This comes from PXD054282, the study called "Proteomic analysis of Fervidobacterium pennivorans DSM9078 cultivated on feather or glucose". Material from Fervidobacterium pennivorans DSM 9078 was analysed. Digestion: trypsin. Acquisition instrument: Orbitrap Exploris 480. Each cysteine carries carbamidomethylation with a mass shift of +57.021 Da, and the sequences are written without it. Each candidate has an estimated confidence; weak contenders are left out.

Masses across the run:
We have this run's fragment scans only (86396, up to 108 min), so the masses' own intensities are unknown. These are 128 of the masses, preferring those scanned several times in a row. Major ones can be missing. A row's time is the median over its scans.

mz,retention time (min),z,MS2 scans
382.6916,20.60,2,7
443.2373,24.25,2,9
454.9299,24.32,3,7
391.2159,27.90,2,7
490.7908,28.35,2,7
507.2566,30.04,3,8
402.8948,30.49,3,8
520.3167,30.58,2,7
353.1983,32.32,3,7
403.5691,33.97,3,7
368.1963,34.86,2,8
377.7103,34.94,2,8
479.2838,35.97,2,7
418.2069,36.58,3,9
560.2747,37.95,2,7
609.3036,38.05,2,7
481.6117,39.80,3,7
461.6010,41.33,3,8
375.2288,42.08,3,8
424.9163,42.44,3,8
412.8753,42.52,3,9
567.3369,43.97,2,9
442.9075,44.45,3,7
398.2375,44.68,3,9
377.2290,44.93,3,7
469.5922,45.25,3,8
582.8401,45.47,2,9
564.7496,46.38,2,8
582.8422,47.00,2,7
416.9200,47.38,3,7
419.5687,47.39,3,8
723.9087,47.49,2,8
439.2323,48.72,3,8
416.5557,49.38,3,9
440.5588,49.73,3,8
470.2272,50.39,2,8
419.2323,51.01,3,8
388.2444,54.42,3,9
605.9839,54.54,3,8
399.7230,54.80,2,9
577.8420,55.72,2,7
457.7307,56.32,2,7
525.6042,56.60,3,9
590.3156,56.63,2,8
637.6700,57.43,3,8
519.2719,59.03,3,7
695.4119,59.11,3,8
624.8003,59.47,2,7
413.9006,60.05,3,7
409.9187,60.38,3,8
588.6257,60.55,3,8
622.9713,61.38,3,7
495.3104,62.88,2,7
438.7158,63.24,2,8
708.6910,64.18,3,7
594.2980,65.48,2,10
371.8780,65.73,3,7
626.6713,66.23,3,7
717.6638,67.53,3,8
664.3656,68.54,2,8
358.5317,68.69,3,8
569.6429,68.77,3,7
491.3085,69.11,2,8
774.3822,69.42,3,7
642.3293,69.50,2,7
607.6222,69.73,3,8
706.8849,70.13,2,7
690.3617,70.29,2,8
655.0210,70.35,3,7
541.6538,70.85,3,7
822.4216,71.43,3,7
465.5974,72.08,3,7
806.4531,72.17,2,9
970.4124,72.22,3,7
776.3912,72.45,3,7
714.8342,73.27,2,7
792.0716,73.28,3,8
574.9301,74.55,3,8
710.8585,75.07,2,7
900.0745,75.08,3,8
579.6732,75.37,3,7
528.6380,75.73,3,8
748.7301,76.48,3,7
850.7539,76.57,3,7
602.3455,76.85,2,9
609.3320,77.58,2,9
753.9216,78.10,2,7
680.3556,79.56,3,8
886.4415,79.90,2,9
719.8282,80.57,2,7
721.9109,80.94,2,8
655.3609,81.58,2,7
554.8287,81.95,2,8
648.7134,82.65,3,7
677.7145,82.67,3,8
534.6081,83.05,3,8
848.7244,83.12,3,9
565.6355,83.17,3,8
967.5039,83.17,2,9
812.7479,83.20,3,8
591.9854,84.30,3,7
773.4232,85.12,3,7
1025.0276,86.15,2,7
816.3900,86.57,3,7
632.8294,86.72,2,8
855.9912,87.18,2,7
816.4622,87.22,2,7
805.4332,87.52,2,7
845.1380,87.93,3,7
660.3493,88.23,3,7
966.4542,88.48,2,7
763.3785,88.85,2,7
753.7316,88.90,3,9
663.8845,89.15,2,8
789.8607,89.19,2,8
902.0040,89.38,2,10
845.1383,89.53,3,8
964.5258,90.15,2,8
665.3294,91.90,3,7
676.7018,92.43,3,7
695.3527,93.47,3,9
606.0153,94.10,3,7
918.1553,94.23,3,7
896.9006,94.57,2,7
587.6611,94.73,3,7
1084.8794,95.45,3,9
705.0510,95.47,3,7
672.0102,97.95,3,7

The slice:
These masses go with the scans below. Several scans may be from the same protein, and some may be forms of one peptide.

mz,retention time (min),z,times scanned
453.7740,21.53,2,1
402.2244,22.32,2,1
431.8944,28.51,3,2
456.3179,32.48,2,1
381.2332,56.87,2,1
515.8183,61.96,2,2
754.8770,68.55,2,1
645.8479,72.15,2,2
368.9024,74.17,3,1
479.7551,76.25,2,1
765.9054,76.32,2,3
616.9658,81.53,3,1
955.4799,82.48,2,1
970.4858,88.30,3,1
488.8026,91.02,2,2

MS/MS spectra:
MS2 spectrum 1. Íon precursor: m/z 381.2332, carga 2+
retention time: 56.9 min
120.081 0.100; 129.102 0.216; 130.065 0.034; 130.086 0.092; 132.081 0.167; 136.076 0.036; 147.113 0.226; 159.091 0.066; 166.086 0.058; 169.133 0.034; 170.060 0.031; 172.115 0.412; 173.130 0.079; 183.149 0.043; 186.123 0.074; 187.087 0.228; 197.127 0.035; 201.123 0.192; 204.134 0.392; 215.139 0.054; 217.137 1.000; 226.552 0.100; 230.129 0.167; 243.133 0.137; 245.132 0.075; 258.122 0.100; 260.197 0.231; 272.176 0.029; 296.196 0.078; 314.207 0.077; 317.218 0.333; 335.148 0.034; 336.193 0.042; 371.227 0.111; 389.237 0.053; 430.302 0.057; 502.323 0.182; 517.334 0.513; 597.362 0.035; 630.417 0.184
Peak annotations: y1 147.113, y2 204.134, y3 317.218, y4 430.302, y5 517.334, y6 630.417, b2 245.132, y1-H2O 129.102, y1-NH3 130.086, y2-H2O 186.123, a2 217.137, internal IS 201.123, internal ISL-H2O 296.196, internal ISL 314.207, internal SLLG 371.227
First choice: MISLLGK
ID confidence: 0.99
Source protein: ADP-heptose:LPS heptosyltransferase (Ferpe_1861, H9UEG8)

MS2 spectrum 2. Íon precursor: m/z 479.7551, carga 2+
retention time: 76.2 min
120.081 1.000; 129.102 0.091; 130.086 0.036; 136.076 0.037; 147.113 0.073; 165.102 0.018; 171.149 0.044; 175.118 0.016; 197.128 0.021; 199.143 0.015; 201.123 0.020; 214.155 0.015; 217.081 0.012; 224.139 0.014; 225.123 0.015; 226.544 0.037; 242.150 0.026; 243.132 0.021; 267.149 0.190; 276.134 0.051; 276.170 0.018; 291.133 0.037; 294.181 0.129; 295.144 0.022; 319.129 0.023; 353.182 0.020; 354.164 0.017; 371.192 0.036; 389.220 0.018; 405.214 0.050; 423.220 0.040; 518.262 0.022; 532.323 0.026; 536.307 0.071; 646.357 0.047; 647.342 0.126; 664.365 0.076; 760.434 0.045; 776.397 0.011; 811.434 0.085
Peak annotations: y1 147.113, y2 294.181, y3 423.220, y4 536.307, y5 664.365, y6 811.434, b2 295.144, y1-H2O 129.102, y1-NH3 130.086, y2-H2O 276.170, y3-H2O 405.214, y5-H2O 646.357, y5-NH3 647.342, a2 267.149, internal QL-CO 214.155, internal LE-H2O 225.123, internal QL 242.150, internal LE 243.132, internal FQ 276.134, internal QLE-H2O 353.182, internal QLE 371.192, internal FQL 389.220, internal FQLE 518.262, immonium F 120.081
First choice: FFQLEFK
ID confidence: 0.98
Source protein: ADP-heptose:LPS heptosyltransferase (Ferpe_1861, H9UEG8)

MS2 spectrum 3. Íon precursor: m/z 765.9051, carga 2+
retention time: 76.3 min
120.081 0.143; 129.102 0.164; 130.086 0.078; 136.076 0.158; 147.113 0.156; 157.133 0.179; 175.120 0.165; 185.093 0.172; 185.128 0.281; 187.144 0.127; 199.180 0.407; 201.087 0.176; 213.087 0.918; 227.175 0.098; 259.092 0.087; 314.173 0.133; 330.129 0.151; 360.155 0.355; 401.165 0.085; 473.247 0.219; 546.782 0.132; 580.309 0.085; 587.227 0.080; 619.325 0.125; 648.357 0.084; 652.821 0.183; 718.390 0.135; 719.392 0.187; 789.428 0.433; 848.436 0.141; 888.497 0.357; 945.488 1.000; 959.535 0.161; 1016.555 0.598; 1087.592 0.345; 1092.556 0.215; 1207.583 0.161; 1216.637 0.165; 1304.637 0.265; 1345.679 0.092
Peak annotations: y1 147.113, y6 648.357, y7 719.392, y8 848.436, y9 945.488, y9^2+ 473.247, y10 1092.556, y10^2+ 546.782, y11 1207.583, y12 1304.637, y12^2+ 652.821, b2 227.175, y1-H2O 129.102, y1-NH3 130.086, a2 199.180, internal PDF 360.155, internal PEASSD 587.227, immonium F 120.081
First choice: LIPDFPEASSDVIK
ID confidence: 0.99
Source protein: ADP-heptose:LPS heptosyltransferase (Ferpe_1861, H9UEG8)
Likely co-fragmented peptide: IAEEAGAVAVMALER (2+, m/z 765.40): y1 175.120, b2 185.128, b3 314.173, y5 619.325, y6 718.390, y7 789.428, y8 888.497, y9 959.535, y10 1016.555, y11 1087.592, y12 1216.637, y13 1345.679

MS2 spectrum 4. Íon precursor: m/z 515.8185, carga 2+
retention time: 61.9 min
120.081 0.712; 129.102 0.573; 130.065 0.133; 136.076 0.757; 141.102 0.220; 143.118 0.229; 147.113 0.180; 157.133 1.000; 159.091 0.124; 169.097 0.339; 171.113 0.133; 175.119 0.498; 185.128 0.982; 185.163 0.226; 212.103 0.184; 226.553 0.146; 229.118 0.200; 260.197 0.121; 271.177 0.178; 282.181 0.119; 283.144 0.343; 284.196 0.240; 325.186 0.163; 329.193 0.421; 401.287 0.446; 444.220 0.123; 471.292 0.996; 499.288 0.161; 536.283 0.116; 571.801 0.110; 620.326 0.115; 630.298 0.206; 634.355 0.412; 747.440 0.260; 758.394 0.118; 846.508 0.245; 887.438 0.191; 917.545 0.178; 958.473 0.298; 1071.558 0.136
Peak annotations: y1 147.113, y2 260.197, y4 471.292, y5 634.355, y6 747.440, y7 846.508, y8 917.545, b2 185.128, b3 284.196, y1-H2O 129.102, a2 157.133, internal AV-CO 143.118, internal AV 171.113, internal PN 212.103, internal PNL 325.186, immonium Y 136.076
First choice: IAVLYPNLK
ID confidence: 0.99
Source protein: ADP-heptose:LPS heptosyltransferase (Ferpe_1861, H9UEG8)

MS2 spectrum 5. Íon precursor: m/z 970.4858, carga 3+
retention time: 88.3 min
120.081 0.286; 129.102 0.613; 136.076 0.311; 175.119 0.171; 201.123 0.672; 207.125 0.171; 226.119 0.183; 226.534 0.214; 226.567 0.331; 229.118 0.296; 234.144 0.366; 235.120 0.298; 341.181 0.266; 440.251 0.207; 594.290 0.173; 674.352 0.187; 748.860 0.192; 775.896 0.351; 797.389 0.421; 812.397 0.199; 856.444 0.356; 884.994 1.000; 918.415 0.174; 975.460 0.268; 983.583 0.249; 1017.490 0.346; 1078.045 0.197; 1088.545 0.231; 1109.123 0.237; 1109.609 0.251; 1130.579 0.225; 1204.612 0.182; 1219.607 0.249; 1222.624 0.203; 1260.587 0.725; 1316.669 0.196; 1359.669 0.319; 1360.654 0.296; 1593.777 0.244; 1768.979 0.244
Peak annotations: y2 234.144, y5 594.290, y7 812.397, y8 975.460, y9 1088.545, y11 1260.587, y12 1359.669, y13^2+ 748.860, y14 1593.777, y14^2+ 797.389, y19^2+ 1078.045, b2 229.118, b8 918.415, b9 1017.490, b10 1130.579, b12 1316.669, b14^2+ 775.896, y1-H2O 129.102, a2 201.123, internal PH-CO 207.125, internal PH 235.120, internal PDK 341.181, internal PDKAYV 674.352, immonium F 120.081, immonium Y 136.076
First choice: DIDPDKAYVIVSPHVGDIYAFCSLSK
ID confidence: 0.99
Source protein: ADP-heptose:LPS heptosyltransferase (Ferpe_1861, H9UEG8)

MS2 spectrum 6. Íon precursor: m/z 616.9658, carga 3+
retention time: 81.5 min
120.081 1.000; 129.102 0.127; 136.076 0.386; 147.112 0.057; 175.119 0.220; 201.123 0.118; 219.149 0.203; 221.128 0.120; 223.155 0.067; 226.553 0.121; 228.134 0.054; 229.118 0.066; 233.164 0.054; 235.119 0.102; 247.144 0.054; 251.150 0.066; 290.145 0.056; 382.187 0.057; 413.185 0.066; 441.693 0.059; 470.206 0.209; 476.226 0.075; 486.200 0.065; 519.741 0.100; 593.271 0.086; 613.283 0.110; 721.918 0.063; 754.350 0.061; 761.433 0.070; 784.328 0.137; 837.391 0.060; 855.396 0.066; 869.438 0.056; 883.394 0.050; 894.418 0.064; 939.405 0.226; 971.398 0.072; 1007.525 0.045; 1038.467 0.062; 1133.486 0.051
Peak annotations: y1 175.119, y6 784.328, y7 883.394, b7 869.438, immonium F 120.081, immonium Y 136.076
First choice: TTIKDYFPVSDFEMR
ID confidence: 0.75
Source protein: ADP-heptose:LPS heptosyltransferase (Ferpe_1861, H9UEG8), if the peptide is right

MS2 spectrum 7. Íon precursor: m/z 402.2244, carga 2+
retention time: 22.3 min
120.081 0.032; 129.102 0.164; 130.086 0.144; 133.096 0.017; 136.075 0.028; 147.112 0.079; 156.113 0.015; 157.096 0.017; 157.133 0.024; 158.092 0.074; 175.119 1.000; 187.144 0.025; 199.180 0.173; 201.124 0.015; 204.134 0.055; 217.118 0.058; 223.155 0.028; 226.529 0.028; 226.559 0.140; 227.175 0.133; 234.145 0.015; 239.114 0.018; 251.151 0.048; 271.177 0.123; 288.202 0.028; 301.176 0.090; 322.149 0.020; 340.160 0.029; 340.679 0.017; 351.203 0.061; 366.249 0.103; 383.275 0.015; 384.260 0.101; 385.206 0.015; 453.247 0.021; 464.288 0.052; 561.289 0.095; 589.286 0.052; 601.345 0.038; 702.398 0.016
Peak annotations: y1 147.112, y2 204.134, y3 351.203, y4 464.288, y5 601.345, y5^2+ 301.176, y6 702.398, b3 340.160, b4 453.247, y1-H2O 129.102, y1-NH3 130.086, b3-H2O 322.149, immonium F 120.081
First choice: TTHLFGK
ID confidence: 0.99
Source protein: ADP-heptose:LPS heptosyltransferase (Ferpe_1861, H9UEG8)

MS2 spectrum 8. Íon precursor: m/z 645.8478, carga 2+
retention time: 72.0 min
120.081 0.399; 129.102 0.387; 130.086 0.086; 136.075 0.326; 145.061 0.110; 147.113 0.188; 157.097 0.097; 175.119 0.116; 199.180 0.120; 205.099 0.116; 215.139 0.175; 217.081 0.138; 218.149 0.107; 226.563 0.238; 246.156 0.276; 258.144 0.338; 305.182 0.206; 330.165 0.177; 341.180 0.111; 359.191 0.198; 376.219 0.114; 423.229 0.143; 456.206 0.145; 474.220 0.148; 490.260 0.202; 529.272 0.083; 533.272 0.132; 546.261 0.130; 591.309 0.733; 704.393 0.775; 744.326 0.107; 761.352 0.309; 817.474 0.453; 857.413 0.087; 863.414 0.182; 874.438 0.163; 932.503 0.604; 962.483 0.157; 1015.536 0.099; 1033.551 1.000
Peak annotations: y1 147.113, y2 218.149, y3 305.182, y4 376.219, y5 490.260, y6 591.309, y7 704.393, y8 817.474, y9 932.503, y10 1033.551, b2 145.061, b3 258.144, b4 359.191, b5 474.220, y1-H2O 129.102, y1-NH3 130.086, y10-H2O 1015.536, b4-H2O 341.180, b5-H2O 456.206, internal IT 215.139, internal TD 217.081, internal ITD 330.165
First choice: SGITDLLTNASAK
ID confidence: 0.99
Source protein: ADP-heptose:LPS heptosyltransferase (Ferpe_1861, H9UEG8)
Likely co-fragmented peptide: SKEEELFVVLNTANDAR (3+, m/z 645.66): y1 175.119, y2 246.156, y5 546.261, y7 761.352, b7 863.414, y8 874.438, b8 962.483

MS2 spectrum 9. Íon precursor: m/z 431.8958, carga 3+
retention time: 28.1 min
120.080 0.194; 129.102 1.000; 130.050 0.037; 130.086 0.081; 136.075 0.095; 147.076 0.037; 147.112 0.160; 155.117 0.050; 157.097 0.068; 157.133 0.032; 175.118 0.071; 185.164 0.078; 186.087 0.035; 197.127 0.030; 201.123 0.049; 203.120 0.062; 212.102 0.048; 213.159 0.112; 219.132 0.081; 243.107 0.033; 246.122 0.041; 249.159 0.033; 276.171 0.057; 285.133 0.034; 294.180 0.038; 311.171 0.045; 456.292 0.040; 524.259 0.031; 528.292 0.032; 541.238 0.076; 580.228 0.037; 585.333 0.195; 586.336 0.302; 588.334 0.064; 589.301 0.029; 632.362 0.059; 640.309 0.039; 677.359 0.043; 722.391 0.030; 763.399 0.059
Peak annotations: y1 147.112, y2 294.180, y4 541.238, y5 640.309, b2 276.171, y1-H2O 129.102, y1-NH3 130.086, b4-NH3 524.259, immonium F 120.080
First choice: KFHQLVSCFK
ID confidence: 0.99
Source protein: ADP-heptose:LPS heptosyltransferase (Ferpe_1861, H9UEG8)

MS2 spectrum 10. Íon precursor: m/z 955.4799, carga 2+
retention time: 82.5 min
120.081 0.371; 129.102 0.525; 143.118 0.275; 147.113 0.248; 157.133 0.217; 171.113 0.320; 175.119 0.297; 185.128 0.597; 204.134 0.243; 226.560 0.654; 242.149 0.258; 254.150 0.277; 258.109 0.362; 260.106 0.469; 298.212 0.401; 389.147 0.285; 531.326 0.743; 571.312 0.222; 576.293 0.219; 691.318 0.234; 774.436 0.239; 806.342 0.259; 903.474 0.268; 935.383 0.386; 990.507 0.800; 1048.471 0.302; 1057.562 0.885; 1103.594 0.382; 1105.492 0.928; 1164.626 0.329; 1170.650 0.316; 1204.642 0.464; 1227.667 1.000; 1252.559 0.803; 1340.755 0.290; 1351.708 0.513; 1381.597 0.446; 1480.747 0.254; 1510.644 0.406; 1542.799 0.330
Peak annotations: y1 147.113, y7 774.436, y8 903.474, y9 990.507, y10 1103.594, y11 1204.642, y12 1351.708, y13 1480.747, b2 171.113, y1-H2O 129.102, y5-NH3 571.312, a2 143.118, internal MQE 389.147, immonium F 120.081
First choice: AVMQEFTISESVEQIAK
ID confidence: 0.99
Source protein: ADP-heptose:LPS heptosyltransferase (Ferpe_1861, H9UEG8)
Likely co-fragmented peptide: AILASDLGLTPVNDGTVVR (2+, m/z 956.03): y1 175.119, b2 185.128, b3 298.212, y5 531.326, y10 1057.562, y11 1170.650, y12 1227.667, y13 1340.755

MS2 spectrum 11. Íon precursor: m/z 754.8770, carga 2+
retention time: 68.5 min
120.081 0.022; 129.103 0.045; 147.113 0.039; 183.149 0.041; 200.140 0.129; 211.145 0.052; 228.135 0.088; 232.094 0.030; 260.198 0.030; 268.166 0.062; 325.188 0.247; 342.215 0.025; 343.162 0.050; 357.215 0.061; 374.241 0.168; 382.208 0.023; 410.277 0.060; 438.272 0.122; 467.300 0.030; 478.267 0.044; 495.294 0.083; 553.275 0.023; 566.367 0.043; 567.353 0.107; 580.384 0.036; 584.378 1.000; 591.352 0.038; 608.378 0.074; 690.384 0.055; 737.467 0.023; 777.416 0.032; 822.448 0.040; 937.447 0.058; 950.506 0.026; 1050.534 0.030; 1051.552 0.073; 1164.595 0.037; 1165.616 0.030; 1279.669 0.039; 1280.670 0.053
Peak annotations: y1 147.113, y6 690.384, y7 777.416, y8 937.447, y9 1050.534, b3 232.094, y1-H2O 129.103, immonium F 120.081
First choice: SGSLNICSPGLFEK
ID confidence: 0.90
Source protein: ADP-heptose:LPS heptosyltransferase (Ferpe_1861, H9UEG8)
Likely co-fragmented peptide: NIDITQGLVYSQR (2+, m/z 753.90): b2 228.135, b3 343.162, y4 553.275, y7 822.448, y8 950.506, y9 1051.552, y11 1279.669

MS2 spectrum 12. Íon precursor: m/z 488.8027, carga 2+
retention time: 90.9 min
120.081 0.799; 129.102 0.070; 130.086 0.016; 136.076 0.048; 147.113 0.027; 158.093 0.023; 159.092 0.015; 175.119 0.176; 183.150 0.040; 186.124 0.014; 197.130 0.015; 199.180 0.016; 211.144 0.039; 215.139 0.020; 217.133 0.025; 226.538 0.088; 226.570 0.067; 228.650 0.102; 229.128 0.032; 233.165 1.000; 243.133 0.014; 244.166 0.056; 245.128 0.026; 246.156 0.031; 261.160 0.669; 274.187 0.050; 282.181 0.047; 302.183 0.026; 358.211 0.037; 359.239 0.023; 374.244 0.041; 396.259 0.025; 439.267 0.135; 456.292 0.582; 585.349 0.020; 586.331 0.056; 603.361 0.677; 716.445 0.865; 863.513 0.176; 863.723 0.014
Peak annotations: y1 175.119, y2 246.156, y3 359.239, y4 456.292, y4^2+ 228.650, y5 603.361, y5^2+ 302.183, y6 716.445, y7 863.513, b2 261.160, b3 374.244, y1-NH3 158.093, y2-NH3 229.128, y4-NH3 439.267, y5-NH3 586.331, a2 233.165, internal PL-CO 183.150, internal PL 211.144, internal FP-CO 217.133, internal FP 245.128, internal PLA 282.181, internal IFP 358.211, immonium F 120.081
First choice: LFIFPLAR
ID confidence: 0.99
Source protein: ADP-heptose:LPS heptosyltransferase (Ferpe_1861, H9UEG8)

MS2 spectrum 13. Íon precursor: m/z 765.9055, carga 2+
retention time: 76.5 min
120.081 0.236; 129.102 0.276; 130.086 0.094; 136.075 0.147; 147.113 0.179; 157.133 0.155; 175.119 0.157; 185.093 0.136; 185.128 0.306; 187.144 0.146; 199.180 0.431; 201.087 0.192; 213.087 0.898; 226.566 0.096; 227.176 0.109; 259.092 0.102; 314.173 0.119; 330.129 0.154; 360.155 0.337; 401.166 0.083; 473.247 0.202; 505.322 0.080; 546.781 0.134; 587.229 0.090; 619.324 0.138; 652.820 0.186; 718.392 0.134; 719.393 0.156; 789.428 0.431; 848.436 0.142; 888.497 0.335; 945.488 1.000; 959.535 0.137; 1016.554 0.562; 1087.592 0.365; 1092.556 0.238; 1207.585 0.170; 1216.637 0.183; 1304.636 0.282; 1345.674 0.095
Same precursor as scan 3 and at about the same time. Shared peaks include scan 3's y8, y9, y9^2+, y10, y10^2+, y11, y12 and y12^2+.
Peak annotations: y1 147.113, y7 719.393, y8 848.436, y9 945.488, y9^2+ 473.247, y10 1092.556, y10^2+ 546.781, y11 1207.585, y12 1304.636, y12^2+ 652.820, b2 227.176, y1-H2O 129.102, y1-NH3 130.086, a2 199.180, internal PDF 360.155, internal PEASSD 587.229, immonium F 120.081
First choice: LIPDFPEASSDVIK
ID confidence: 0.99
Source protein: ADP-heptose:LPS heptosyltransferase (Ferpe_1861, H9UEG8)
Likely co-fragmented peptide: IAEEAGAVAVMALER (2+, m/z 765.40): y1 175.119, b2 185.128, b3 314.173, y5 619.324, y6 718.392, y7 789.428, y8 888.497, y9 959.535, y10 1016.554, y11 1087.592, y12 1216.637, y13 1345.674

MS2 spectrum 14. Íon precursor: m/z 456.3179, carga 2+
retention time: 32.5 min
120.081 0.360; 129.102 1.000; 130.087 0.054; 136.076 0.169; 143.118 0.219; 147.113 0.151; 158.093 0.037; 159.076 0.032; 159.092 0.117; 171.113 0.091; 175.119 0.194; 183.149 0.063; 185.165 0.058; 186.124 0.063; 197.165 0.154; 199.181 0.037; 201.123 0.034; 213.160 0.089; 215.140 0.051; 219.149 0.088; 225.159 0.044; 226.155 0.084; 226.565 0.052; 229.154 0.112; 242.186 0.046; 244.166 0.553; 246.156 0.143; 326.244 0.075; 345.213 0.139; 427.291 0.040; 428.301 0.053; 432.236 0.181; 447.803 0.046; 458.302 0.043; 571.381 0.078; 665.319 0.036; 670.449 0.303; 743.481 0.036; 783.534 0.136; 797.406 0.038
Peak annotations: y1 147.113, y2 244.166, y3 345.213, y5 571.381, y6 670.449, y7 783.534, b2 242.186, y1-H2O 129.102, y1-NH3 130.087, y2-H2O 226.155, b2-NH3 225.159, parent-NH3^2+ 447.803, internal IVL 326.244, internal VLIT 427.291
First choice: KIVLITPK
ID confidence: 0.99
Source protein: ADP-heptose:LPS heptosyltransferase (Ferpe_1861, H9UEG8)

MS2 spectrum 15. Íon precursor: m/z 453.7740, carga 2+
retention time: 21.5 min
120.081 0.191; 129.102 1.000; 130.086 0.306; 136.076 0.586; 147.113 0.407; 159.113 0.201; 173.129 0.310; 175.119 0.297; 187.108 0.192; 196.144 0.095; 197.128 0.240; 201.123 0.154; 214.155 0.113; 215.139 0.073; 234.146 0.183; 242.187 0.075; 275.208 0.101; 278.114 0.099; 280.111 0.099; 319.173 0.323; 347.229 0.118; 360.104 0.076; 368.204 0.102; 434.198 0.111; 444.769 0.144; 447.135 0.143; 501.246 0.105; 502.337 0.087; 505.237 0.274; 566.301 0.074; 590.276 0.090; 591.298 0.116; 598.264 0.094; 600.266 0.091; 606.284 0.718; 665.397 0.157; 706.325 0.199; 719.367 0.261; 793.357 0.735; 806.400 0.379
Peak annotations: y1 147.113, y2 275.208, y4 502.337, y5 665.397, y1-H2O 129.102, y1-NH3 130.086, b4-H2O 501.246, a2 214.155, parent-H2O^2+ 444.769, immonium Y 136.076
First choice: QLYNLKK
ID confidence: 0.99
Source protein: ADP-heptose:LPS heptosyltransferase (Ferpe_1861, H9UEG8)
Likely co-fragmented peptide: VSITADSGR (2+, m/z 453.24): y1 175.119, b2 187.108, y3 319.173, y4 434.198, y5 505.237, y6 606.284, y7 719.367, y8 806.400

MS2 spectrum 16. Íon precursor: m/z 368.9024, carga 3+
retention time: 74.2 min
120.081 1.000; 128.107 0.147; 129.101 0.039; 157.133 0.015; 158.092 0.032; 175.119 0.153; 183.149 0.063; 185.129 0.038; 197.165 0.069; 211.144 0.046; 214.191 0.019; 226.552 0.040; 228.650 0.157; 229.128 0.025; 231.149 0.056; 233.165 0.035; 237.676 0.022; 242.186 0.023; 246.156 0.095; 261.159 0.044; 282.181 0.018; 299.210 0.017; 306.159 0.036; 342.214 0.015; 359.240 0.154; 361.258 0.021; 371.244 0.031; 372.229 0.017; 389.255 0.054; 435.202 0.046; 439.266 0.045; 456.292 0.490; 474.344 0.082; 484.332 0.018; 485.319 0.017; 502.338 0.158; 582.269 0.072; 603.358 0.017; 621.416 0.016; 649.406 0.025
Against scan 12, the neutral mass is about 128.09 Da heavier. The peaks in common include scan 12's y1, y2, y3, y4, y4^2+ and y5. Shifted by that mass: scan 12's b2 to 389.255 (b3 here), b3 to 502.338 (b4 here).
Peak annotations: y1 175.119, y2 246.156, y3 359.240, y4 456.292, y4^2+ 228.650, y5 603.358, b2 242.186, b3 389.255, b4 502.338, b5 649.406, y1-NH3 158.092, y2-NH3 229.128, y3-NH3 342.214, y4-NH3 439.266, b3-H2O 371.244, b3-NH3 372.229, b4-H2O 484.332, a2 214.191, a3 361.258, a4 474.344, a5 621.416, internal LA-CO 157.133, internal PL-CO 183.149, internal LA 185.129, internal PL 211.144, internal LF-CO 233.165, internal LF 261.159, internal PLA 282.181, immonium F 120.081
First choice: KLFIFPLAR
ID confidence: 0.99
Source protein: ADP-heptose:LPS heptosyltransferase (Ferpe_1861, H9UEG8)

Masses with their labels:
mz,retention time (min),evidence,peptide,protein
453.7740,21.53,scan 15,QLYNLKK,ADP-heptose:LPS heptosyltransferase (H9UEG8)
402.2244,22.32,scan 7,TTHLFGK,ADP-heptose:LPS heptosyltransferase (H9UEG8)
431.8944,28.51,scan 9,KFHQLVSCFK,ADP-heptose:LPS heptosyltransferase (H9UEG8)
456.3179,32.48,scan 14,KIVLITPK,ADP-heptose:LPS heptosyltransferase (H9UEG8)
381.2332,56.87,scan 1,MISLLGK,ADP-heptose:LPS heptosyltransferase (H9UEG8)
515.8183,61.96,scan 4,IAVLYPNLK,ADP-heptose:LPS heptosyltransferase (H9UEG8)
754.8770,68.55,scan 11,SGSLNICSPGLFEK,ADP-heptose:LPS heptosyltransferase (H9UEG8)
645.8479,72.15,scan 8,SGITDLLTNASAK,ADP-heptose:LPS heptosyltransferase (H9UEG8)
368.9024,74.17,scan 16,KLFIFPLAR,ADP-heptose:LPS heptosyltransferase (H9UEG8)
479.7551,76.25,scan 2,FFQLEFK,ADP-heptose:LPS heptosyltransferase (H9UEG8)
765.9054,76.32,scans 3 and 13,LIPDFPEASSDVIK,ADP-heptose:LPS heptosyltransferase (H9UEG8)
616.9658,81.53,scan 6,TTIKDYFPVSDFEMR (uncertain),"ADP-heptose:LPS heptosyltransferase (H9UEG8), if the peptide is right"
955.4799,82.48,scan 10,AVMQEFTISESVEQIAK,ADP-heptose:LPS heptosyltransferase (H9UEG8)
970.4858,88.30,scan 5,DIDPDKAYVIVSPHVGDIYAFCSLSK,ADP-heptose:LPS heptosyltransferase (H9UEG8)
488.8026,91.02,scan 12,LFIFPLAR,ADP-heptose:LPS heptosyltransferase (H9UEG8)

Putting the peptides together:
- Scans 1, 2, 3, 4, 5, 7, 8, 9, 10, 11, 12, 13, 14, 15 and 16: 14 peptides of ADP-heptose:LPS heptosyltransferase (Ferpe_1861, H9UEG8). These scans cover residues 1-7, 15-40, 44-67, 99-112, 139-152, 163-171, 236-264, 280-296 and 301-307 of its 313 residues. Scan 6 may belong here too.